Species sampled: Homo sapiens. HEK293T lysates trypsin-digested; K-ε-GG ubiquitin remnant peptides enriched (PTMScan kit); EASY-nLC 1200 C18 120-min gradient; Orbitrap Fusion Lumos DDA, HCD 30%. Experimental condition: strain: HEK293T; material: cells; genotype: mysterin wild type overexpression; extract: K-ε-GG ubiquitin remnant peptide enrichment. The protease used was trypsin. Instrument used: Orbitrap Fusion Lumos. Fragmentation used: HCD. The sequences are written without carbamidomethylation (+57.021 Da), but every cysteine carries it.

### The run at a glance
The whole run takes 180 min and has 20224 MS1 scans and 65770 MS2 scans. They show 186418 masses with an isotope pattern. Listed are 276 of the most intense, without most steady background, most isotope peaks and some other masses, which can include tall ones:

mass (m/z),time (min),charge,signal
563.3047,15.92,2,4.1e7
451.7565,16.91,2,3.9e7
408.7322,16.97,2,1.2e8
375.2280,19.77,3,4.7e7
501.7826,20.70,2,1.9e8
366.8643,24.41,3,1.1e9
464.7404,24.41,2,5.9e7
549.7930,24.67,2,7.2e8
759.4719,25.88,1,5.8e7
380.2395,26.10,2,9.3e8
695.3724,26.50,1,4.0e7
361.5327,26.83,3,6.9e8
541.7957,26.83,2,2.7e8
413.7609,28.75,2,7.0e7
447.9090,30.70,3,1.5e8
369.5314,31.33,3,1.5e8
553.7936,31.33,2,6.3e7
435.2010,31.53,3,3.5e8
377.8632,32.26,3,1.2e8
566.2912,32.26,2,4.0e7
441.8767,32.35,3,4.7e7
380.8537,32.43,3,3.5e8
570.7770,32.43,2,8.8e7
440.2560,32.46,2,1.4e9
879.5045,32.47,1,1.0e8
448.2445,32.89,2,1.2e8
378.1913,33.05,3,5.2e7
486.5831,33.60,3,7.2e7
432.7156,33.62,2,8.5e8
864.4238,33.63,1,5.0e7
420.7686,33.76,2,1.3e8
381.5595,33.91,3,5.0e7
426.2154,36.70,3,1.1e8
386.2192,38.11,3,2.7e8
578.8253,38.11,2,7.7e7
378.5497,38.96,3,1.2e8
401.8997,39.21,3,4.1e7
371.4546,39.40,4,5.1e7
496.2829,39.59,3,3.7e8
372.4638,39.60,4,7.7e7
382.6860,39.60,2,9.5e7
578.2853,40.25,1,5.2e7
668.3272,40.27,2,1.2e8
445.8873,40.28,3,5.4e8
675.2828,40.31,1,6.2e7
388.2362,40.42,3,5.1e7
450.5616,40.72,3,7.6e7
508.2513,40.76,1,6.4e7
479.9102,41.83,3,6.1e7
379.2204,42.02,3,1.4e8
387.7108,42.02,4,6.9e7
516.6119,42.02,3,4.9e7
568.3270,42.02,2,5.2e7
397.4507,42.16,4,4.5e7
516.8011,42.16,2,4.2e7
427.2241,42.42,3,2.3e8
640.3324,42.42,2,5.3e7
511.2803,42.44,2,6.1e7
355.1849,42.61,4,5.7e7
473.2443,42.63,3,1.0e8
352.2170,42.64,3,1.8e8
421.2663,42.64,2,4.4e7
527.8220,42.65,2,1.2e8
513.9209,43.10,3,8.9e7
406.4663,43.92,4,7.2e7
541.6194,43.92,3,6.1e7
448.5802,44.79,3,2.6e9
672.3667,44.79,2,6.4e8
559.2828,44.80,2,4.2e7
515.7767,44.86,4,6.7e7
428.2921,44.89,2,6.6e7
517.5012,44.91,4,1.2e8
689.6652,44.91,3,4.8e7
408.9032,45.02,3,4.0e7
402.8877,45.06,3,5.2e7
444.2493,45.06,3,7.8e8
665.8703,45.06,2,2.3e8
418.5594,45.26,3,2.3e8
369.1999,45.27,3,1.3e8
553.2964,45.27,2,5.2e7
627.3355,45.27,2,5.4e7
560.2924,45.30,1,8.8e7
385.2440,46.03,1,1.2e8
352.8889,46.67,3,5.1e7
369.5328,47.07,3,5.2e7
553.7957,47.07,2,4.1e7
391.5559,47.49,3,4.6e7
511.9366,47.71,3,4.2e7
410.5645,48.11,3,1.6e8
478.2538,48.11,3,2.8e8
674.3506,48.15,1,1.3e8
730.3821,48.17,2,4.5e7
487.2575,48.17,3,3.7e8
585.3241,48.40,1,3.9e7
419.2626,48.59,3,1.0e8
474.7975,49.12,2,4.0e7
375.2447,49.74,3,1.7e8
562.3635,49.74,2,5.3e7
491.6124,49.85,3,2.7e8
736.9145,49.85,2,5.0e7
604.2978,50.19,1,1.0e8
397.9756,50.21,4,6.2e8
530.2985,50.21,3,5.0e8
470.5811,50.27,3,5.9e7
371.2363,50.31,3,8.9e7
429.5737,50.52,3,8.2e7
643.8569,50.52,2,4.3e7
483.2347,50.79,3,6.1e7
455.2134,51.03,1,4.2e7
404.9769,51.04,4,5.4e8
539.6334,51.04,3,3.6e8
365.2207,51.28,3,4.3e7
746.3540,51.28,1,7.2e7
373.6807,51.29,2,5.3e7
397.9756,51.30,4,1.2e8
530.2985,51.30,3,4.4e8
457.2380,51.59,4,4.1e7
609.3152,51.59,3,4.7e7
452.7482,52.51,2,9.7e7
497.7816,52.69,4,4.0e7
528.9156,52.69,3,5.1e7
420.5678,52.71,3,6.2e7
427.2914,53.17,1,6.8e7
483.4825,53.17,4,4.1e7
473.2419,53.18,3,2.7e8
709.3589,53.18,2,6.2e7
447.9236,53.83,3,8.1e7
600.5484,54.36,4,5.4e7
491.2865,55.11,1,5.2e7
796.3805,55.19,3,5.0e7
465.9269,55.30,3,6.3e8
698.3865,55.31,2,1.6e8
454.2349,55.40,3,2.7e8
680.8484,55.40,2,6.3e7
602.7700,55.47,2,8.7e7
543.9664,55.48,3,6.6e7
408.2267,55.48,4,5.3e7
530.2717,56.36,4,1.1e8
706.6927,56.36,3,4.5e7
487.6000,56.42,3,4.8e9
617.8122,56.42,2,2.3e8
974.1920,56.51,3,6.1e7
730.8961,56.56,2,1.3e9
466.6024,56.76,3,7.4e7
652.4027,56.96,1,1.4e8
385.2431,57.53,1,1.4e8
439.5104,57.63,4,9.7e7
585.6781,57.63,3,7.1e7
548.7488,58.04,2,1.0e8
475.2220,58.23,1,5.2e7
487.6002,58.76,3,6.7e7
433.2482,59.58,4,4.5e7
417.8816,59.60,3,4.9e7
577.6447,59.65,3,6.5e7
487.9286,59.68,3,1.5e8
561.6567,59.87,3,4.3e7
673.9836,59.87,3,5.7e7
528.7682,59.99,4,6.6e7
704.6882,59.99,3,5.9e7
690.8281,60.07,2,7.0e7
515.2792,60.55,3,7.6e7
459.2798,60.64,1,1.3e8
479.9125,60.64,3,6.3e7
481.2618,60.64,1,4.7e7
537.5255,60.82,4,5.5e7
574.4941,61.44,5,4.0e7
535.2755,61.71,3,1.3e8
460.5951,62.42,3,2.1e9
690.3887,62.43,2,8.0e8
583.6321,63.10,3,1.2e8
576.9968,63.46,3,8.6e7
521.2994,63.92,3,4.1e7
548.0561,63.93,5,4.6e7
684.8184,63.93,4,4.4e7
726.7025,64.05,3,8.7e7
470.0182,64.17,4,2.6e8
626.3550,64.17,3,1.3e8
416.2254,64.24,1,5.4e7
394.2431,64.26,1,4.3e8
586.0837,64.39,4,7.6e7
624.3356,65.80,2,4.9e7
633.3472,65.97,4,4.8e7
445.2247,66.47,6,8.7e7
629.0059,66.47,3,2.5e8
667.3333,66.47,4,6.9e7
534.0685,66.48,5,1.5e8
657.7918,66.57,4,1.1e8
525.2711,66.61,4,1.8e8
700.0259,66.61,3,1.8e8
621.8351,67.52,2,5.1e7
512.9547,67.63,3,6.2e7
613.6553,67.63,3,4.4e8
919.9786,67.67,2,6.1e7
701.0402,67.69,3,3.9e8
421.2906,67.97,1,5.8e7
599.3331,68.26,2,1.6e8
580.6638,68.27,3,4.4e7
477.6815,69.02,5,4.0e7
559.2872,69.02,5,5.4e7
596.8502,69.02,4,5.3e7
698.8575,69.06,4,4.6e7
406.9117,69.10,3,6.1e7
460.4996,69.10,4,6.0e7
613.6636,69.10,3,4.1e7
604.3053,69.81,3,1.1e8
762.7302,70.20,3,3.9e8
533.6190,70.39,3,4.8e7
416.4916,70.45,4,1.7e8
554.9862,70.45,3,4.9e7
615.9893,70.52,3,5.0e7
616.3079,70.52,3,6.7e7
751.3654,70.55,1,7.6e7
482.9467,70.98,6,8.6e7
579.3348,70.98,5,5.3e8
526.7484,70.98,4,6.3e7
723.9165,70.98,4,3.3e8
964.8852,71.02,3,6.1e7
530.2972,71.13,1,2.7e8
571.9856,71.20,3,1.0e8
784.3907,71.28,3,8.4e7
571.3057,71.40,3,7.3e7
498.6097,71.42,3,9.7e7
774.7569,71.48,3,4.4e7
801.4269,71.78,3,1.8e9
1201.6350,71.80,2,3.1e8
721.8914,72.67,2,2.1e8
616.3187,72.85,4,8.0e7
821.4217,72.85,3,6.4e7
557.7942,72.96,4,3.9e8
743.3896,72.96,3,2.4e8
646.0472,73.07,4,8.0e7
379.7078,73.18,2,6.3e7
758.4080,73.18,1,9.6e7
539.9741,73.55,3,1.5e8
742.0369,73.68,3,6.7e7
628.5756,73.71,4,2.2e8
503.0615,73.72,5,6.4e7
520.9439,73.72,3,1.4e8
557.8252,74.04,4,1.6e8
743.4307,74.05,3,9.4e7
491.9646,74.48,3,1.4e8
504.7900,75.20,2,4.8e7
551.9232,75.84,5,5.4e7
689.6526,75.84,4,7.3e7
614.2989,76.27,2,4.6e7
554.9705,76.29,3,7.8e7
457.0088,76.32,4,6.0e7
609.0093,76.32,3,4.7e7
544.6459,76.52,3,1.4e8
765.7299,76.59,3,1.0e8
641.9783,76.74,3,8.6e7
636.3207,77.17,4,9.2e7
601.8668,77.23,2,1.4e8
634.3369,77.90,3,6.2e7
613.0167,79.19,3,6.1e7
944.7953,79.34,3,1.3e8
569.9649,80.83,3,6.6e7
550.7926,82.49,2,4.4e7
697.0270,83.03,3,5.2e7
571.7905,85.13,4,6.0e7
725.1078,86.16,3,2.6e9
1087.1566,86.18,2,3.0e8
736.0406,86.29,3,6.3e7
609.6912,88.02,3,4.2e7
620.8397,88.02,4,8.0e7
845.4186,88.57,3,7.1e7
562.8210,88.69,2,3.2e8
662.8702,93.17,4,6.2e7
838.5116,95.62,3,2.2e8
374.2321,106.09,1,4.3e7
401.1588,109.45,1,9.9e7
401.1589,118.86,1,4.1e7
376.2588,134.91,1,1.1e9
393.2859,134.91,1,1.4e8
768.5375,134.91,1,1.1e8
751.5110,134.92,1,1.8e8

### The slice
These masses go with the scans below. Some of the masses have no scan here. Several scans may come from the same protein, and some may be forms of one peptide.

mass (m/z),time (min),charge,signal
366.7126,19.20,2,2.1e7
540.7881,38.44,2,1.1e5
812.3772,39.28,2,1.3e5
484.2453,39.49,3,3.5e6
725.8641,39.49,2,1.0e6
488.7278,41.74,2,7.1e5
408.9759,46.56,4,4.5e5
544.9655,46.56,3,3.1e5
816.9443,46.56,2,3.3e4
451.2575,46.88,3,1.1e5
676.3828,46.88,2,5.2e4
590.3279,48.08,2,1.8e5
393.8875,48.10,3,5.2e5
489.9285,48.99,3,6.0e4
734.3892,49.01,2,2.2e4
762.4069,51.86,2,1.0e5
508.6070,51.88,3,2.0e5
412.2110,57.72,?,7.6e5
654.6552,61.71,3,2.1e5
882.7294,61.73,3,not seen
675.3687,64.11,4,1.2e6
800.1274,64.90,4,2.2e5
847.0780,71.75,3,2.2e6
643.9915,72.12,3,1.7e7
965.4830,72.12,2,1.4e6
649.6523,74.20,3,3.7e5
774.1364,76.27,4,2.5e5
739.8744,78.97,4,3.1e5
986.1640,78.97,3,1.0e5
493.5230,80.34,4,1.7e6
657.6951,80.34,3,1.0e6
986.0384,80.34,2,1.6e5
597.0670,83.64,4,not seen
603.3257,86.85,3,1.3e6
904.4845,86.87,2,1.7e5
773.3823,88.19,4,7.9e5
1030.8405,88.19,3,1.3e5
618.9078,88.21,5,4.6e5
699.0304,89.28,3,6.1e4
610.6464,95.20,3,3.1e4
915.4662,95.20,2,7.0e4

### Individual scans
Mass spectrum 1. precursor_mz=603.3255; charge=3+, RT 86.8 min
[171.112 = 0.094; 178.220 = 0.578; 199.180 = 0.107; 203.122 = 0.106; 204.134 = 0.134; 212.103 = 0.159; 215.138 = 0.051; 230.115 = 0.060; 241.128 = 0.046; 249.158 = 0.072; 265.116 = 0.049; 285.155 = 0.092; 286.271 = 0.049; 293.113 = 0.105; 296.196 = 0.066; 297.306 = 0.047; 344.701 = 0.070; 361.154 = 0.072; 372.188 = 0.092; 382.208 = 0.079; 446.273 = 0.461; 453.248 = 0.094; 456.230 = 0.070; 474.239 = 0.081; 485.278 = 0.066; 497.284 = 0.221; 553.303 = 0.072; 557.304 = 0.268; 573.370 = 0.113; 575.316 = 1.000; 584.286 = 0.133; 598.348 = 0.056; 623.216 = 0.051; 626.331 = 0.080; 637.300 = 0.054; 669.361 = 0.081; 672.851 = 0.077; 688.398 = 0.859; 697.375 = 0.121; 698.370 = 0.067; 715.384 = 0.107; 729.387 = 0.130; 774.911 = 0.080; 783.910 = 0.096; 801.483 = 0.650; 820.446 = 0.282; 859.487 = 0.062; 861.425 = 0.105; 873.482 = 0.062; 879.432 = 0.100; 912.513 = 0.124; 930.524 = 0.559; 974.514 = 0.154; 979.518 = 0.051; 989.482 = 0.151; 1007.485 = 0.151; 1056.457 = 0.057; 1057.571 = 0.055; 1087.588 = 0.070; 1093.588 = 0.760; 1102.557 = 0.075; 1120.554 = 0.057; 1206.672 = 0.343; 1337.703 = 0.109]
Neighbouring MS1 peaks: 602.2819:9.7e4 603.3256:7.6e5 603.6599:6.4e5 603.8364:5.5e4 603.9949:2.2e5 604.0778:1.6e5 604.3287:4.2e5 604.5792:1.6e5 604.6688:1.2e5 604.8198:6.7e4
First choice: AGLGTAMLYELIEK[GG]GK
Match probability: 99%
Peaks accounted for: 204.134 y2, 446.273 y3, 575.316 y4, 688.398 y5, 344.701 y5++, 801.483 y6, 930.524 y7, 1093.588 y8, 1206.672 y9, 1337.703 y10, 669.361 y10++, 783.910 y13++, 715.384 b8, 1007.485 b10, 557.304 y4-H2O, 912.513 y7-H2O, 774.911 y13-H2O++, 382.208 b5-H2O, 453.248 b6-H2O, 584.286 b7-H2O, 697.375 b8-H2O, 989.482 b10-H2O, 1102.557 b11-H2O, 171.112 internal GL, 212.103 internal GTA-H2O, 230.115 internal GTA, 265.116 internal YE-CO, 293.113 internal YE, 361.154 internal GTAM, 372.188 internal EK[GG]

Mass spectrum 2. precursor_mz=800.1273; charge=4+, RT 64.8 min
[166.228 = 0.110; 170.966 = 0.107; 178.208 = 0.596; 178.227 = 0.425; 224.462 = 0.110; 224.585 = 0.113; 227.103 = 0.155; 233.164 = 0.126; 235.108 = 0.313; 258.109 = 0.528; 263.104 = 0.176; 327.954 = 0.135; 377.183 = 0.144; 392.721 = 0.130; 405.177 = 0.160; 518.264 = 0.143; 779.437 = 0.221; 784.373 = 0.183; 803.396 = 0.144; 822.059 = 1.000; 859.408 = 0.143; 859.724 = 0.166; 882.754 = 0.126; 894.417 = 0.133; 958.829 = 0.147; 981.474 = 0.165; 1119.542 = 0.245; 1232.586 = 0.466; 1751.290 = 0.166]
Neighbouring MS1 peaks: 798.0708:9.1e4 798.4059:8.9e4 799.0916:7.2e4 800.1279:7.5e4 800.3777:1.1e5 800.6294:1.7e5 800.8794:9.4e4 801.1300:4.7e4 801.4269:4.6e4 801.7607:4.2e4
First choice: unidentified

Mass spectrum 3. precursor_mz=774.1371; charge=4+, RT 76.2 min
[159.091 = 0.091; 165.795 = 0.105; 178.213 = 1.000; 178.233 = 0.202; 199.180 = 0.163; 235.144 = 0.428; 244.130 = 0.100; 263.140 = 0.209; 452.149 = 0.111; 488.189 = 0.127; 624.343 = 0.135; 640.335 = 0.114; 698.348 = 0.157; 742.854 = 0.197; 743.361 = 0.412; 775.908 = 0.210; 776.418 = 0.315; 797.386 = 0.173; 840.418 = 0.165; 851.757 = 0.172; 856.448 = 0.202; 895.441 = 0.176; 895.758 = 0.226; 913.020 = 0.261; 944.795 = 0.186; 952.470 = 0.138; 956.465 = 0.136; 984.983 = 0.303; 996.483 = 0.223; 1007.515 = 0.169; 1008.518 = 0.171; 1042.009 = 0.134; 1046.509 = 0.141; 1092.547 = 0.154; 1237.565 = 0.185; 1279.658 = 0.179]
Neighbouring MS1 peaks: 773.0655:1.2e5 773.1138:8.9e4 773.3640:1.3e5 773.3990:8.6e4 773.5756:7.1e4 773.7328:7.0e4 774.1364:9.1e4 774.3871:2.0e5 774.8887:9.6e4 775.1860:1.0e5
First choice: VYFMK[GG]QTIGNSCGTIGLIHAVANNQDK
Match probability: 90%
Peaks accounted for: 996.483 y9, 1279.658 y12, 640.335 y12++, 775.908 y15++, 956.465 y18++, 984.983 y19++, 851.757 y23+++, 895.441 y24+++, 263.140 b2, 944.795 b25+++, 244.130 y2-H2O, 1092.547 y10-NH3, 235.144 a2

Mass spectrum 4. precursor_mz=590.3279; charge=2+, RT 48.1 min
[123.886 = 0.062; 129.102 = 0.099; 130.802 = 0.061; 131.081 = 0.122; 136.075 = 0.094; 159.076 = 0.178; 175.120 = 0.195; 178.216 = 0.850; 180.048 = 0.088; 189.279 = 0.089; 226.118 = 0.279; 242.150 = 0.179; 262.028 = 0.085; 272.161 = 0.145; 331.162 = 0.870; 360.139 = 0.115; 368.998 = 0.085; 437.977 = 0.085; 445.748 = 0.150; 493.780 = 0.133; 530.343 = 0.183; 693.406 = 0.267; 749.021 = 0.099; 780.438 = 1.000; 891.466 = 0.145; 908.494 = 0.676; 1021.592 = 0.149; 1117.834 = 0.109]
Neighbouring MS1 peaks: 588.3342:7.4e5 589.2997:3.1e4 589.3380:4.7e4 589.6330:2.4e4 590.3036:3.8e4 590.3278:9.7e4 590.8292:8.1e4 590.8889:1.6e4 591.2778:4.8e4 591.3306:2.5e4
First choice: SALQSYLK[GG]R
Match probability: 99%
Peaks accounted for: 175.120 y1, 530.343 y3, 693.406 y4, 780.438 y5, 908.494 y6, 159.076 b2, 272.161 b3, 891.466 y6-NH3, 445.748 y6-H2O++, 131.081 a2, 242.150 internal LQ, 136.075 Y immonium

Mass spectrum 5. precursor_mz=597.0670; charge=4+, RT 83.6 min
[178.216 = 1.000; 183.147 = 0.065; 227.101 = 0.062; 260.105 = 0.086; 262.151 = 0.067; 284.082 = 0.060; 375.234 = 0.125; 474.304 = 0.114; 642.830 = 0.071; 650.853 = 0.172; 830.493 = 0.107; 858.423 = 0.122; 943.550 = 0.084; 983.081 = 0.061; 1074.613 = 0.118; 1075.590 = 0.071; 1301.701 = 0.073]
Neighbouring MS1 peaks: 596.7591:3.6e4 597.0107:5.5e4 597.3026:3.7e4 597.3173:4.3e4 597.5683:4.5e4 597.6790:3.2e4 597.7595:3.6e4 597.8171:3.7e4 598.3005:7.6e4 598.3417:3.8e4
First choice: MQLKPMEINPEMLNK[GG]VLSR
Match probability: 99%
Peaks accounted for: 262.151 y2, 375.234 y3, 474.304 y4, 830.493 y6, 943.550 y7, 1074.613 y8, 650.853 y10++, 260.105 b2, 858.423 b7, 227.101 internal PE

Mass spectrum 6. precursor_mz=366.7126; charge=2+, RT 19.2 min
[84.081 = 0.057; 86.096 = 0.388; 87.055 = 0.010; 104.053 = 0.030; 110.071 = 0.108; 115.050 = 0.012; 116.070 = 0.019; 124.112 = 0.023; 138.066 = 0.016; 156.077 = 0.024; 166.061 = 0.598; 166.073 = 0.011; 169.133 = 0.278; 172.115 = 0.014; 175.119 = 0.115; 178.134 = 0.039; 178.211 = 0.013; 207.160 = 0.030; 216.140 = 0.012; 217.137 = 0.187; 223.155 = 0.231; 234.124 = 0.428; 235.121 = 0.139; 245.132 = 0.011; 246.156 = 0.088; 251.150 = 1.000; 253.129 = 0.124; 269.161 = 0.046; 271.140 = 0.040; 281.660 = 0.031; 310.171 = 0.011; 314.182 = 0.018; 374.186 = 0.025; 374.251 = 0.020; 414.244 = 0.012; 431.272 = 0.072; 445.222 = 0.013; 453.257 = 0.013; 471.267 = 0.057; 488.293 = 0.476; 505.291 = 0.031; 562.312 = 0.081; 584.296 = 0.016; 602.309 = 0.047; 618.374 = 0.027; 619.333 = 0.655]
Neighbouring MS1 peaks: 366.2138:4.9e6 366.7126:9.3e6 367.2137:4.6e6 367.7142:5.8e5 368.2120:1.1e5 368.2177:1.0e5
First choice: no confident match

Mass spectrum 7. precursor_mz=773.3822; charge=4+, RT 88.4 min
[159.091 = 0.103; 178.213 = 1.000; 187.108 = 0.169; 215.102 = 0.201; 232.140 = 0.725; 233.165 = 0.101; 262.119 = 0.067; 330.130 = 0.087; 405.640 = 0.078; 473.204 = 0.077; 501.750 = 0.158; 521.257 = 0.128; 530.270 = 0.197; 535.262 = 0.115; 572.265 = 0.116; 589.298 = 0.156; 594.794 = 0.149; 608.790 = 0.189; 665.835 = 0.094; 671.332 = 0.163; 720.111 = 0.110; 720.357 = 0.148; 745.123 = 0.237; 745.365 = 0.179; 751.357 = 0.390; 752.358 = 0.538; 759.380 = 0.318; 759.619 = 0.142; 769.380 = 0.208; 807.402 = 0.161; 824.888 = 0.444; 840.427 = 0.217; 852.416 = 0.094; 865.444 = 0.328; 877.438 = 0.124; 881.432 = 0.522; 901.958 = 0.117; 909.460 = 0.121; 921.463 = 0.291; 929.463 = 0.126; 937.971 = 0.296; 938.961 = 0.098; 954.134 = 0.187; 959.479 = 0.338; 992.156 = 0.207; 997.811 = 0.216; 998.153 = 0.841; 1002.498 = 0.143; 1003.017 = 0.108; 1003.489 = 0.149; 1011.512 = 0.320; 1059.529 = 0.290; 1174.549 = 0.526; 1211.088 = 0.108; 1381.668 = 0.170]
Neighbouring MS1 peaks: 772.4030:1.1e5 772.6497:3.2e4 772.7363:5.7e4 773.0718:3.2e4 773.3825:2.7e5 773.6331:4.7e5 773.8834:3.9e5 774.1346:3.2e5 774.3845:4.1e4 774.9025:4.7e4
First choice: VDDK[GG]VNFHFILFNNVDGHLYELDGR
Match probability: 99%
Peaks accounted for: 232.140 y2, 589.298 y5, 752.358 y6, 865.444 y7, 1002.498 y8, 501.750 y8++, 1059.529 y9, 530.270 y9++, 1174.549 y10, 751.357 y13++, 824.888 y14++, 881.432 y15++, 937.971 y16++, 1011.512 y17++, 720.357 y18+++, 769.380 y19+++, 807.402 y20+++, 840.427 y21+++, 959.479 y23+++, 997.811 y24+++, 215.102 b2, 330.130 b3, 572.265 b4, 671.332 b5, 535.262 b8++, 608.790 b9++, 852.416 b13++, 909.460 b14++, 521.257 y9-H2O++, 929.463 y16-NH3++, 187.108 a2, 262.119 internal NF

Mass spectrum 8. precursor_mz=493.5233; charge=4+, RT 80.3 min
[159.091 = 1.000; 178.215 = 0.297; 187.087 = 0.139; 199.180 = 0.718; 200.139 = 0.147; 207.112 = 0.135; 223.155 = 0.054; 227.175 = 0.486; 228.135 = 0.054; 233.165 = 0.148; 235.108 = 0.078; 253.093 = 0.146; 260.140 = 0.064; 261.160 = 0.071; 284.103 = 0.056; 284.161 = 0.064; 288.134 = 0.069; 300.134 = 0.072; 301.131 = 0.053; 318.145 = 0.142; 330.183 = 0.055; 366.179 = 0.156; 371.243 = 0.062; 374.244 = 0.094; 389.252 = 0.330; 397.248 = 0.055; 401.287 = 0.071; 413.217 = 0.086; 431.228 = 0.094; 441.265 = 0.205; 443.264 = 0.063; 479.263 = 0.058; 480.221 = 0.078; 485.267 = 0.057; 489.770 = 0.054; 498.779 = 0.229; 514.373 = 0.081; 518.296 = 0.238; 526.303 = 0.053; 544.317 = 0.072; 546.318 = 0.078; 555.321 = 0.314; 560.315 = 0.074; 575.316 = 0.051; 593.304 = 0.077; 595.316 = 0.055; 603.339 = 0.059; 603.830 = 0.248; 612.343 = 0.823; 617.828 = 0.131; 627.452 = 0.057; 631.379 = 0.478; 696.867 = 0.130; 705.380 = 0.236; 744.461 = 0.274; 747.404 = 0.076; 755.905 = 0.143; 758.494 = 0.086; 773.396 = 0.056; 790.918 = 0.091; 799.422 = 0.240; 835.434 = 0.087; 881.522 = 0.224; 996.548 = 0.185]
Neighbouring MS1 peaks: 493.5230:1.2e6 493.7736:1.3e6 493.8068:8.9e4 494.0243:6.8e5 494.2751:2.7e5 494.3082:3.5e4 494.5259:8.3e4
First choice: ILFSTWNLDHIIEK[GG]K
Match probability: 95%
Peaks accounted for: 389.252 y2, 518.296 y3, 631.379 y4, 744.461 y5, 881.522 y6, 441.265 y6++, 996.548 y7, 498.779 y7++, 555.321 y8++, 612.343 y9++, 705.380 y10++, 755.905 y11++, 799.422 y12++, 227.175 b2, 374.244 b3, 371.243 y2-H2O, 489.770 y7-H2O++, 546.318 y8-H2O++, 603.339 y9-H2O++, 603.830 y9-NH3++, 696.867 y10-NH3++, 443.264 b4-H2O, 544.317 b5-H2O, 199.180 a2, 200.139 internal NL-CO, 207.112 internal FS-CO, 228.135 internal NL, 233.165 internal LF-CO, 235.108 internal FS, 253.093 internal DH, 260.140 internal TW-CO, 261.160 internal LF, 288.134 internal TW, 301.131 internal WN, 366.179 internal LDH, 479.263 internal LDHI, 480.221 internal NLDH, 159.091 W immonium

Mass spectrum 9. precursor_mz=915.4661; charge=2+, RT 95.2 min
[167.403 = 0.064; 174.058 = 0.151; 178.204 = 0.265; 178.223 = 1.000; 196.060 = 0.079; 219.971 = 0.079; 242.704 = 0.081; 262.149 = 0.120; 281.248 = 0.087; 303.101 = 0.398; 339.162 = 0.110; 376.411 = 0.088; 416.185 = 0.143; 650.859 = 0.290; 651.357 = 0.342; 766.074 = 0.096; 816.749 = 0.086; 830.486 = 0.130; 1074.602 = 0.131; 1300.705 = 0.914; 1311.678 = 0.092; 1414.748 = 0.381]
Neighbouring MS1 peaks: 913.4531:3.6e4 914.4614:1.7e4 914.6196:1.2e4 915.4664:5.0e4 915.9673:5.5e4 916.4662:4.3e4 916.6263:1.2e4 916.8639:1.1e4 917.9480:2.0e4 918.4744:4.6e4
Compared with scan 5, this peptide measures about 555.32 Da lighter. The peaks in common include scan 5's y2, y6, y8 and y10++. Moved by the same mass: that scan's b7 to 303.101 (b2 here).
First choice: [Acetyl]-MEINPEMLNK[GG]VLSR
Match probability: 99%
Peaks accounted for: 262.149 y2, 830.486 y6, 1074.602 y8, 1300.705 y10, 650.859 y10++, 1414.748 y11, 174.058 b1, 303.101 b2, 416.185 b3, 651.357 y10++ iso1

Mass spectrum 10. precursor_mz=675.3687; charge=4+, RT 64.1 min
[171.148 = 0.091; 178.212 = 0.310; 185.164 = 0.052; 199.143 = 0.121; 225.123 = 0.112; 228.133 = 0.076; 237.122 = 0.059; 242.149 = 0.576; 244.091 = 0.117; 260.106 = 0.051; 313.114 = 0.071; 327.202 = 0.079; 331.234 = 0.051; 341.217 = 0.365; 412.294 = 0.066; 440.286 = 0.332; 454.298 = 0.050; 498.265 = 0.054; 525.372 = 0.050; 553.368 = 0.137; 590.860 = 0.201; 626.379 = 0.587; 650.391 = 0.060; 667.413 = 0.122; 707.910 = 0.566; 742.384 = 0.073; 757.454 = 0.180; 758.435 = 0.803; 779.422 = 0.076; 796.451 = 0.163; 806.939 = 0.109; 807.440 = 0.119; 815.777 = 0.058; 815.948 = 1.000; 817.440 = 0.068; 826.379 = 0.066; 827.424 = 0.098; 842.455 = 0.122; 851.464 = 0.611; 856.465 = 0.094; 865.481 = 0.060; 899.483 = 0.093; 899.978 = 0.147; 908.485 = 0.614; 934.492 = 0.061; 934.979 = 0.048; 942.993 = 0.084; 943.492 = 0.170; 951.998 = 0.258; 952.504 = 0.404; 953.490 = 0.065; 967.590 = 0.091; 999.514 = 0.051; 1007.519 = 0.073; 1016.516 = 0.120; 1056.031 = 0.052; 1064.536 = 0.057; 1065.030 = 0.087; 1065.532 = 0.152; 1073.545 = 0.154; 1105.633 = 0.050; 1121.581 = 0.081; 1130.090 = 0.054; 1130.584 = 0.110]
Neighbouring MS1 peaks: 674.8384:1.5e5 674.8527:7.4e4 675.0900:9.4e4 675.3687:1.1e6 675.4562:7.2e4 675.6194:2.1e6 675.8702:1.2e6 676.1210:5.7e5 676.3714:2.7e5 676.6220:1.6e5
First choice: LQVVLNESNADTYAGRPLPSK[GG]AIK
Match probability: 65%
Next best: LQVVLNESNADTYAGRPLPSKAIK[GG] (35%)
Too few site-determining ions to place the modification firmly.
Fragments explained for the first candidate: 331.234 y3, 757.454 y6, 967.590 y8, 590.860 y10++, 626.379 y11++, 707.910 y12++, 758.435 y13++, 815.948 y14++, 851.464 y15++, 908.485 y16++, 951.998 y17++, 1016.516 y18++, 1073.545 y19++, 1130.090 y20++, 242.149 b2, 341.217 b3, 440.286 b4, 553.368 b5, 667.413 b6, 796.451 b7, 806.939 y14-H2O++, 807.440 y14-NH3++, 842.455 y15-H2O++, 899.483 y16-H2O++, 899.978 y16-NH3++, 942.993 y17-H2O++, 943.492 y17-NH3++, 1007.519 y18-H2O++, 1064.536 y19-H2O++, 1065.030 y19-NH3++, 1121.581 y20-NH3++, 225.123 b2-NH3, 650.391 b6-NH3, 779.422 b7-NH3, 865.481 b8-H2O, 525.372 a5, 171.148 internal VV-CO, 199.143 internal VV, 228.133 internal QV, 244.091 internal NE, 327.202 internal QVV, 498.265 internal PSK[GG]A, 952.504 y17++ iso1, 1065.532 y19-NH3++ iso1, 1130.584 y20++ iso1

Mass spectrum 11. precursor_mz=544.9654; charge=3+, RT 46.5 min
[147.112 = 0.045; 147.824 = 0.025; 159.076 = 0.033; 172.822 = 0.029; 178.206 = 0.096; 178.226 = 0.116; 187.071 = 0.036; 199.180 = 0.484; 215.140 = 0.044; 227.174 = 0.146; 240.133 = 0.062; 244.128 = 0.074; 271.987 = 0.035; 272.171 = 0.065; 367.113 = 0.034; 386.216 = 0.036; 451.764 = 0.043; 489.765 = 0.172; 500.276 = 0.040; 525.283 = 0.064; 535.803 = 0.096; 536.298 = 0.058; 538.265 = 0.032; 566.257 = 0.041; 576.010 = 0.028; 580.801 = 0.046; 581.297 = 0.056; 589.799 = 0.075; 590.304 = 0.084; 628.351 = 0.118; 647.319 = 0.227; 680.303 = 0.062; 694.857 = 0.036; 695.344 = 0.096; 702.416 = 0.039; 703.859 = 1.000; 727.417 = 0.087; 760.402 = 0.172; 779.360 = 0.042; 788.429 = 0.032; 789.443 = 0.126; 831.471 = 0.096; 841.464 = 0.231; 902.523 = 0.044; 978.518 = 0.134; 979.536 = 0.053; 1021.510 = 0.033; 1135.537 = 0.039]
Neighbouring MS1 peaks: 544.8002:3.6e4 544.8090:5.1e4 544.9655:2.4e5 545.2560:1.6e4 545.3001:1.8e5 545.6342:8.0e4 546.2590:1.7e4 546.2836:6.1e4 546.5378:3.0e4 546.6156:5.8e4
First choice: IILDEAHNVK[GG]NPR
Match probability: 99%
Peaks accounted for: 272.171 y2, 386.216 y3, 628.351 y4, 727.417 y5, 841.464 y6, 978.518 y7, 489.765 y7++, 525.283 y8++, 589.799 y9++, 647.319 y10++, 703.859 y11++, 760.402 y12++, 227.174 b2, 580.801 y9-H2O++, 581.297 y9-NH3++, 694.857 y11-H2O++, 695.344 y11-NH3++, 199.180 a2, 590.304 y9++ iso1

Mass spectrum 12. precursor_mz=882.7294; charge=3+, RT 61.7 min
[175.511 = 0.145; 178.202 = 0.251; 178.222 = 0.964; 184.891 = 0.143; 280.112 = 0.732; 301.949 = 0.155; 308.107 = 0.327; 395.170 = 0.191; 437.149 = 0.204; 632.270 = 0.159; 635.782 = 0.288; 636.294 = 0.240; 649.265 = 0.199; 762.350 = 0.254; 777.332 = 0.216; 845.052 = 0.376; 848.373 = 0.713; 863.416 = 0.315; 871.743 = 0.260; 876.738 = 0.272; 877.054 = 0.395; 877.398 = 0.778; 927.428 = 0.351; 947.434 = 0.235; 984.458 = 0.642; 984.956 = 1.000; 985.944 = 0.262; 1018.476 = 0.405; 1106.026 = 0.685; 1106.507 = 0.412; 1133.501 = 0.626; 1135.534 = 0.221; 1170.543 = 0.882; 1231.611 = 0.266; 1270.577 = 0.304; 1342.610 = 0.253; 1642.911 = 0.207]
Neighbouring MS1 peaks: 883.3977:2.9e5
First choice: CFEK[GG]NEAIQAAHDAVAQEGQCR
Match probability: 99%
Peaks accounted for: 649.265 y5, 777.332 y6, 848.373 y7, 947.434 y8, 1018.476 y9, 1133.501 y10, 1270.577 y11, 635.782 y11++, 927.428 y17++, 984.458 y18++, 308.107 b2, 437.149 b3, 1106.507 b8, 762.350 y14-NH3++, 280.112 a2, 876.738 p-H2O+++, 877.054 p-NH3+++, 395.170 internal AAHD, 984.956 y18++ iso1

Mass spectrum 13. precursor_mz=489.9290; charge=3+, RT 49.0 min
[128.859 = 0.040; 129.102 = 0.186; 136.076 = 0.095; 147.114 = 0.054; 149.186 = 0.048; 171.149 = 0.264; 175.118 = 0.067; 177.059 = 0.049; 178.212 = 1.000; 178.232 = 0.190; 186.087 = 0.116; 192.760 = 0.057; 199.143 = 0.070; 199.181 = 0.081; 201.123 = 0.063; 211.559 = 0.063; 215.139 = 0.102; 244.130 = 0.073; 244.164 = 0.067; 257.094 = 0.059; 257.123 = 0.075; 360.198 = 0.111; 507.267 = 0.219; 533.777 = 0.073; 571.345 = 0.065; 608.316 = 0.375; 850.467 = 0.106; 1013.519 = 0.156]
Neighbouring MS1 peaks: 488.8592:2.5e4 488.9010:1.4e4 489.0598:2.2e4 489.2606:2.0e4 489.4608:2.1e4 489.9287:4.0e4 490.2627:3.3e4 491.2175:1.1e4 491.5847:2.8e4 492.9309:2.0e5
First choice: VVANAYK[GG]TFANR
Match probability: 99%
Peaks accounted for: 175.118 y1, 360.198 y3, 507.267 y4, 608.316 y5, 850.467 y6, 1013.519 y7, 199.143 b2, 533.777 y8-H2O++, 171.149 a2, 257.123 internal ANA, 136.076 Y immonium

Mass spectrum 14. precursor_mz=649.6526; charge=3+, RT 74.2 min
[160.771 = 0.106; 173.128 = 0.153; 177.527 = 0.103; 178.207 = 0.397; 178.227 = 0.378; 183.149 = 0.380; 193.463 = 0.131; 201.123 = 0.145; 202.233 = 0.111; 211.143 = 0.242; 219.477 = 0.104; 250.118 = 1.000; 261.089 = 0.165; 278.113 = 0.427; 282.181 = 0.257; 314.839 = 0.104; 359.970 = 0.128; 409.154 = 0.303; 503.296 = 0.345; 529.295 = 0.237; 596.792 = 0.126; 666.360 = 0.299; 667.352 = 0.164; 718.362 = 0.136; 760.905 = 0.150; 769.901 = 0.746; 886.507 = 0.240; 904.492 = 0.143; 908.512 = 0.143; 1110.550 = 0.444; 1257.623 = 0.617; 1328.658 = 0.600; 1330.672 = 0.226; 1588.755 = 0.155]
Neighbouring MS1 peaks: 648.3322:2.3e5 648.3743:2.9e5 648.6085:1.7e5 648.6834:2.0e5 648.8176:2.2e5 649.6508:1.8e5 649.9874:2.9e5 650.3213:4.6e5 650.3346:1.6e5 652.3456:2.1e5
First choice: NYMPLAFSDK[GG]YGLGTR
Match probability: 99%
Peaks accounted for: 503.296 y5, 666.360 y6, 1110.550 y9, 1257.623 y10, 1328.658 y11, 769.901 y13++, 278.113 b2, 409.154 b3, 760.905 y13-H2O++, 261.089 b2-NH3, 250.118 a2, 183.149 internal PL-CO, 211.143 internal PL, 282.181 internal PLA

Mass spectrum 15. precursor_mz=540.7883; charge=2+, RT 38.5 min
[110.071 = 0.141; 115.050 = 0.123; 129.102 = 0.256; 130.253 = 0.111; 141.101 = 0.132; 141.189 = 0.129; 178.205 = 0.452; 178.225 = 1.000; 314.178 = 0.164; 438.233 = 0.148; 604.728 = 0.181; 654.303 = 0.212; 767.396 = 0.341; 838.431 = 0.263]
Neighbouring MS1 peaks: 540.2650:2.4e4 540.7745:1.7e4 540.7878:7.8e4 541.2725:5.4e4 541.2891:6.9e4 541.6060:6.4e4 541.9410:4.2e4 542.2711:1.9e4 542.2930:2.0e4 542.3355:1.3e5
First choice: K[GG]ALSEFGSK
Match probability: 99%
Peaks accounted for: 438.233 y4, 654.303 y6, 767.396 y7, 838.431 y8, 314.178 b2, 129.102 y1-H2O

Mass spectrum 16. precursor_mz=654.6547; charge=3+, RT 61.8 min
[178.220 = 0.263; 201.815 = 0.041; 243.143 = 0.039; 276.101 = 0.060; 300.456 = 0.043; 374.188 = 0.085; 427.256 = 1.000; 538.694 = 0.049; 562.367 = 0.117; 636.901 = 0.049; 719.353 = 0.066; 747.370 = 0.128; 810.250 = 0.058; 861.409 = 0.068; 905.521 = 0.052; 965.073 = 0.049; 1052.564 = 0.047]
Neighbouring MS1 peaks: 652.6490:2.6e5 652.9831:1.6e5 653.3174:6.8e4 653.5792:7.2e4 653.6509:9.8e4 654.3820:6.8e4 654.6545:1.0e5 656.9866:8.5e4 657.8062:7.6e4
First choice: M[Oxidation]QLK[GG]PMEINPEM[Oxidation]LNK
Match probability: 50%
Next best: MQLK[GG]PM[Oxidation]EINPEM[Oxidation]LNK (10%); other (40%)
Too few site-determining ions to place the modification firmly.
Fragments explained for the first candidate: 747.370 y6, 374.188 y6++, 861.409 y7, 276.101 b2, 243.143 y2-H2O

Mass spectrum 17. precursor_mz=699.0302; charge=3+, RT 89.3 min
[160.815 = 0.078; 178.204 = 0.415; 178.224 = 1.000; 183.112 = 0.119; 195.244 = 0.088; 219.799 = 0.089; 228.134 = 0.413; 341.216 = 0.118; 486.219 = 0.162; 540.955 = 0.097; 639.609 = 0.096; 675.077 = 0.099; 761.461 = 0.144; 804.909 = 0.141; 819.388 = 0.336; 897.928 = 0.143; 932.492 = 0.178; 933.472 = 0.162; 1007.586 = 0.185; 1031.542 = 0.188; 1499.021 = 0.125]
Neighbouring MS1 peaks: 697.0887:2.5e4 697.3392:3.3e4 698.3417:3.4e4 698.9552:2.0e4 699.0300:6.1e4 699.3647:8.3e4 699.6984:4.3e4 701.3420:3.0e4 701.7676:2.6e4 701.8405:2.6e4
First choice: LNLFYLANDVIQNCK[GG]R
Match probability: 90%
Peaks accounted for: 819.388 y5, 1031.542 y7, 228.134 b2, 341.216 b3, 932.492 b8-NH3

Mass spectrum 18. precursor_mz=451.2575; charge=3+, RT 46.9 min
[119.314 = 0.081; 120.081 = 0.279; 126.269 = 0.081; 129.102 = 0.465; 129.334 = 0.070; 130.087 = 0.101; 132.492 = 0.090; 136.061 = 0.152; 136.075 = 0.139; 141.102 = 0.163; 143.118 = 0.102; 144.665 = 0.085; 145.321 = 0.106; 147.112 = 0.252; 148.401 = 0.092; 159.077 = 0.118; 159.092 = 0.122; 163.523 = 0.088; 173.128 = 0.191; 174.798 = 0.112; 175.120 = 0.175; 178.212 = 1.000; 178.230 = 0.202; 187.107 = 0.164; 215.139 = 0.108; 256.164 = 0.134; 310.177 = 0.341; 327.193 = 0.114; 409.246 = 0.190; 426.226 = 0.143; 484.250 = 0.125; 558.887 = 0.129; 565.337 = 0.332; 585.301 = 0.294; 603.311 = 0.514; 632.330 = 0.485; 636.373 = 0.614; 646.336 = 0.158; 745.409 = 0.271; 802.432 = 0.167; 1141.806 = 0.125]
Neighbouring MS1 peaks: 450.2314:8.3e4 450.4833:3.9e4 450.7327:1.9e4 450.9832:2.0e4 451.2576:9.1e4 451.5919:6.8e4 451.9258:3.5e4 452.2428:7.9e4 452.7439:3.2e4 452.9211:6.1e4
First choice: K[GG]TGTTIAGVVYK
Match probability: 99%
Peaks accounted for: 147.112 y1, 310.177 y2, 409.246 y3, 565.337 y5, 636.373 y6, 603.311 b5, 129.102 y1-H2O, 130.087 y1-NH3, 484.250 b4-H2O, 585.301 b5-H2O, 256.164 internal GVV, 136.075 Y immonium

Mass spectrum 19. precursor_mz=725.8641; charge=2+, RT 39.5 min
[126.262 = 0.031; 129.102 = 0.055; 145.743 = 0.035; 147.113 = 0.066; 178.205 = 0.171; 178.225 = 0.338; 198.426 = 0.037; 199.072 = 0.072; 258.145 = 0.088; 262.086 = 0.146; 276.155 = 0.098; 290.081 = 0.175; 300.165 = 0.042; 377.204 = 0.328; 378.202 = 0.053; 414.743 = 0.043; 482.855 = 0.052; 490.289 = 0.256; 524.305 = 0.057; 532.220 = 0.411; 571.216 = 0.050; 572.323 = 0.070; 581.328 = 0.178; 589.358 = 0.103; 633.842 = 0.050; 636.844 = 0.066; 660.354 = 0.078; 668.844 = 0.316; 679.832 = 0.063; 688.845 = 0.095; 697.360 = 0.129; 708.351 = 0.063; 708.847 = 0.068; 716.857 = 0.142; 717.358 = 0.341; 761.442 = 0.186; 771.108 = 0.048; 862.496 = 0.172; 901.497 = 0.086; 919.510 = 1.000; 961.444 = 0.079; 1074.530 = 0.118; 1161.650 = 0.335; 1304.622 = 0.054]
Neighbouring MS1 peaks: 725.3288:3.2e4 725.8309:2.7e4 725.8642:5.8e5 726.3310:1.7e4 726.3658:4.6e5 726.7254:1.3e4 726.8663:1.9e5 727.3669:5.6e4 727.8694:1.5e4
First choice: CEK[GG]GTTAVLTEK
Match probability: 99%
Peaks accounted for: 147.113 y1, 276.155 y2, 377.204 y3, 490.289 y4, 589.358 y5, 761.442 y7, 862.496 y8, 919.510 y9, 1161.650 y10, 581.328 y10++, 290.081 b2, 532.220 b3, 961.444 b8, 1074.530 b9, 1304.622 b11, 129.102 y1-H2O, 258.145 y2-H2O, 901.497 y9-H2O, 636.844 y11-H2O++, 262.086 a2, 716.857 p-H2O++, 717.358 p-NH3++, 300.165 internal K[GG]G

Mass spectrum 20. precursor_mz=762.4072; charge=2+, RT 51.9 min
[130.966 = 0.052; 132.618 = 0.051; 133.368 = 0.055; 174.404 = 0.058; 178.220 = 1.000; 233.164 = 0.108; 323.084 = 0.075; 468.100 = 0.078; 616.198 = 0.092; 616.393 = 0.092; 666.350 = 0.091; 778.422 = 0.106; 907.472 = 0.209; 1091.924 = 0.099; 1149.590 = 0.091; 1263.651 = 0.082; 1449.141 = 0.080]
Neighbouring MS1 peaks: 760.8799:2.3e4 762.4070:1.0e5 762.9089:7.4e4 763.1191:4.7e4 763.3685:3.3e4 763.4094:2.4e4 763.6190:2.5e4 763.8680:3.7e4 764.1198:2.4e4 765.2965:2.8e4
First choice: FLNK[GG]EITSVGSSK
Match probability: 90%
Peaks accounted for: 778.422 y8, 907.472 y9, 1149.590 y10, 1263.651 y11, 233.164 a2

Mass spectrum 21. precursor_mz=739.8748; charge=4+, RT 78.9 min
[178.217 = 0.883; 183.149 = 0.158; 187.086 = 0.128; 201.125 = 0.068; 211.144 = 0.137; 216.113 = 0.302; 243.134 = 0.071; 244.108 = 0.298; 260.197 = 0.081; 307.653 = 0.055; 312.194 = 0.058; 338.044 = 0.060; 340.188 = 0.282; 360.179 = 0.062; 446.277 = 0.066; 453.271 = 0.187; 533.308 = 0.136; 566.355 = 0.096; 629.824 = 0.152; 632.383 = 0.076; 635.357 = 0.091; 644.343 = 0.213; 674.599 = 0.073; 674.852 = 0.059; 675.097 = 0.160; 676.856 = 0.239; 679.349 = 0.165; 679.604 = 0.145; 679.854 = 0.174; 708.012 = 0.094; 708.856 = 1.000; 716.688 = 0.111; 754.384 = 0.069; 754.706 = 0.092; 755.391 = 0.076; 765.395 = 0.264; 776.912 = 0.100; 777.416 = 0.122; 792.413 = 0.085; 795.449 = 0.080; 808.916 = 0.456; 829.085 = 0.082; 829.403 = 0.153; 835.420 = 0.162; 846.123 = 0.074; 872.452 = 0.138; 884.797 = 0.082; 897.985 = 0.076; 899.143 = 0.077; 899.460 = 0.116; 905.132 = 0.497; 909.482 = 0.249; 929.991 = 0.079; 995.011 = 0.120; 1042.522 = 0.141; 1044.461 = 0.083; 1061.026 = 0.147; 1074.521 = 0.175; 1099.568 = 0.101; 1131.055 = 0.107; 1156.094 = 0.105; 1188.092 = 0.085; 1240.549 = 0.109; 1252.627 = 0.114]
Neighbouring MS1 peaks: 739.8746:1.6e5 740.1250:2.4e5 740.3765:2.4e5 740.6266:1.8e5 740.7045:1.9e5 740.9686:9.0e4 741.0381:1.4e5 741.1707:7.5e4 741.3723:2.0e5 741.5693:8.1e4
First choice: GWPLELLCEK[GG]SIGTANRPM[Oxidation]GAGEALR
Match probability: 90%
Peaks accounted for: 629.824 y12++, 708.856 y14++, 765.395 y15++, 808.916 y16++, 929.991 y17++, 1074.521 y19++, 716.688 y19+++, 1131.055 y20++, 754.384 y20+++, 905.132 y24+++, 244.108 b2, 676.856 y14-CH4SO++, 776.912 y16-CH4SO++, 897.985 y17-CH4SO++, 1042.522 y19-CH4SO++, 216.113 a2, 340.188 internal PLE, 453.271 internal PLEL, 566.355 internal PLELL, 777.416 y16-CH4SO++ iso1

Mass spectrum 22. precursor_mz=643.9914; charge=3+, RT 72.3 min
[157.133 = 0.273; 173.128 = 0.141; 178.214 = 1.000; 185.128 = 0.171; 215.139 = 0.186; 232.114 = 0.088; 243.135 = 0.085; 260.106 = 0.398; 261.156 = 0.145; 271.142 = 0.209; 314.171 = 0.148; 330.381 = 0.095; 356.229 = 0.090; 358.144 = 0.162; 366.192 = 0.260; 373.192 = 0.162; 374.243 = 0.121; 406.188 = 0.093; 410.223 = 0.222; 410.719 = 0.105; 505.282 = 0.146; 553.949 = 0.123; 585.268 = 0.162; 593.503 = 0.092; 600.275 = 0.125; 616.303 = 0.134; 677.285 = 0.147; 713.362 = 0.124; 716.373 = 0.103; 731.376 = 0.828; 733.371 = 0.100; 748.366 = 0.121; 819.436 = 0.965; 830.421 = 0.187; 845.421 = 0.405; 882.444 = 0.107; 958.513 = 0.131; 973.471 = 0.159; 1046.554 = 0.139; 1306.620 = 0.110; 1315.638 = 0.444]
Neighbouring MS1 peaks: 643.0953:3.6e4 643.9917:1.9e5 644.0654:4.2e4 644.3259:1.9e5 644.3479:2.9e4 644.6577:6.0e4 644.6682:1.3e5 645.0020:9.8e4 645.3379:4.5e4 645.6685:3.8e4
First choice: MQLK[GG]PMEINPEMLNK
Match probability: 99%
Peaks accounted for: 261.156 y2, 374.243 y3, 505.282 y4, 731.376 y6, 366.192 y6++, 845.421 y7, 958.513 y8, 1315.638 y11, 260.106 b2, 373.192 b3, 356.229 y3-H2O, 713.362 y6-H2O, 232.114 a2, 358.144 internal PME, 585.268 internal PMEIN

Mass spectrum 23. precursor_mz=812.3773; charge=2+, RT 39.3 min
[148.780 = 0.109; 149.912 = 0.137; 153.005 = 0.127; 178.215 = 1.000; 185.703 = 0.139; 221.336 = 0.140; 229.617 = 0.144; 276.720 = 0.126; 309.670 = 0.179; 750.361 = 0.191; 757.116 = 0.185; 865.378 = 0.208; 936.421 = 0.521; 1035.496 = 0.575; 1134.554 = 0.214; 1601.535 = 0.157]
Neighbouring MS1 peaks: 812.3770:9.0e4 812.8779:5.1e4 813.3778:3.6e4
First choice: ATEGMVVADK[GG]NCSK
Match probability: 80%
Next best: ATEGMVVADKNCSK[GG] (5%)
Too few site-determining ions to place the modification firmly.
Fragments explained for the first candidate: 750.361 y5, 865.378 y6, 936.421 y7, 1035.496 y8, 1134.554 y9

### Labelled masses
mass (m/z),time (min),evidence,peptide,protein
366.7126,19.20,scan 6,no label,-
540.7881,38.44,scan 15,K[GG]ALSEFGSK,CKAP5
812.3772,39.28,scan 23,ATEGMVVADK[GG]NCSK (site uncertain),PSMB7
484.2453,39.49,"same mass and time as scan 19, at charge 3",CEK[GG]GTTAVLTEK,PSMB7
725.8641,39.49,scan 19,CEK[GG]GTTAVLTEK,PSMB7
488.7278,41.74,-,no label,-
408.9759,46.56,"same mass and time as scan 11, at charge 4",IILDEAHNVK[GG]NPR,TTF2
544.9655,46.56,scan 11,IILDEAHNVK[GG]NPR,TTF2
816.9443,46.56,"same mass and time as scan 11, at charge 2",IILDEAHNVK[GG]NPR,TTF2
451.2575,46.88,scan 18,K[GG]TGTTIAGVVYK,PSMB7
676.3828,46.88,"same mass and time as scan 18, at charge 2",K[GG]TGTTIAGVVYK,PSMB7
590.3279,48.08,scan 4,SALQSYLK[GG]R,TTF2
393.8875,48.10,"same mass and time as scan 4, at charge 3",SALQSYLK[GG]R,TTF2
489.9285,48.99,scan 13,VVANAYK[GG]TFANR,RPRD2
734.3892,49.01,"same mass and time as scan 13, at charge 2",VVANAYK[GG]TFANR,RPRD2
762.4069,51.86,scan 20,FLNK[GG]EITSVGSSK,EIF2B4
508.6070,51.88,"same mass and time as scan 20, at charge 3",FLNK[GG]EITSVGSSK,EIF2B4
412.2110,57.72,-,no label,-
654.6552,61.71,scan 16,M[Oxidation]QLK[GG]PMEINPEM[Oxidation]LNK (uncertain),"UCHL1, if the peptide is right"
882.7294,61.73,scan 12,CFEK[GG]NEAIQAAHDAVAQEGQCR,UCHL1
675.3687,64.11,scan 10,LQVVLNESNADTYAGRPLPSK[GG]AIK (site uncertain),SMCHD1
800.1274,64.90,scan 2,no label,-
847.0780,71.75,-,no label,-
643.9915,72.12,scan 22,MQLK[GG]PMEINPEMLNK,UCHL1
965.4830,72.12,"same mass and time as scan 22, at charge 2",MQLK[GG]PMEINPEMLNK,UCHL1
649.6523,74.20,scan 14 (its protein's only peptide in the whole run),NYMPLAFSDK[GG]YGLGTR,DCTN4 (rests on one peptide)
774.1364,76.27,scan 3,VYFMK[GG]QTIGNSCGTIGLIHAVANNQDK,UCHL1
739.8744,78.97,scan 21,GWPLELLCEK[GG]SIGTANRPM[Oxidation]GAGEALR,ILF3
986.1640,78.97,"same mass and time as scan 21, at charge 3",GWPLELLCEK[GG]SIGTANRPM[Oxidation]GAGEALR,ILF3
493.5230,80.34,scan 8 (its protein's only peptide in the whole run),ILFSTWNLDHIIEK[GG]K,DFFB (rests on one peptide)
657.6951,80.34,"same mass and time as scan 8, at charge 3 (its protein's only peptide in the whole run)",ILFSTWNLDHIIEK[GG]K,DFFB (rests on one peptide)
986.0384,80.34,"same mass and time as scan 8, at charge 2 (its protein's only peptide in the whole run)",ILFSTWNLDHIIEK[GG]K,DFFB (rests on one peptide)
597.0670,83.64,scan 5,MQLKPMEINPEMLNK[GG]VLSR,UCHL1
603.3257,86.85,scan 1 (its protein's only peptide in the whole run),AGLGTAMLYELIEK[GG]GK,RNF25 (rests on one peptide)
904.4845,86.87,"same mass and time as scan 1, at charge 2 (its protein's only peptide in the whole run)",AGLGTAMLYELIEK[GG]GK,RNF25 (rests on one peptide)
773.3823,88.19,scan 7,VDDK[GG]VNFHFILFNNVDGHLYELDGR,UCHL1
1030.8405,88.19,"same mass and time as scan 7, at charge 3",VDDK[GG]VNFHFILFNNVDGHLYELDGR,UCHL1
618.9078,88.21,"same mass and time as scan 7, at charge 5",VDDK[GG]VNFHFILFNNVDGHLYELDGR,UCHL1
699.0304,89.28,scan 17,LNLFYLANDVIQNCK[GG]R,RPRD2
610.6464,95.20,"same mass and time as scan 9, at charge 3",[Acetyl]-MEINPEMLNK[GG]VLSR,UCHL1
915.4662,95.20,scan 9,[Acetyl]-MEINPEMLNK[GG]VLSR,UCHL1

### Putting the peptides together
- Scans 3, 5, 7, 9, 12 and 22: 6 peptides of Ubiquitin carboxyl-terminal hydrolase isozyme L1 (UCHL1, P09936). These scans cover residues 1-19, 79-105 and 132-178 of its 223 residues. Scan 16 may belong here too.
- Scans 4 and 11: 2 peptides of Transcription termination factor 2 (TTF2, Q9UNY4). These scans cover residues 734-746 and 864-872 of its 1162 residues.
- Scans 13 and 17: 2 peptides of Regulation of nuclear pre-mRNA domain-containing protein 2 (RPRD2, Q5VT52). These scans cover residues 75-90 and 287-298 of its 1461 residues.
- Scans 18, 19 and 23: 3 peptides of Proteasome subunit beta type-7 (PSMB7, Q99436). These scans cover residues 41-52, 63-76 and 247-258 of its 277 residues.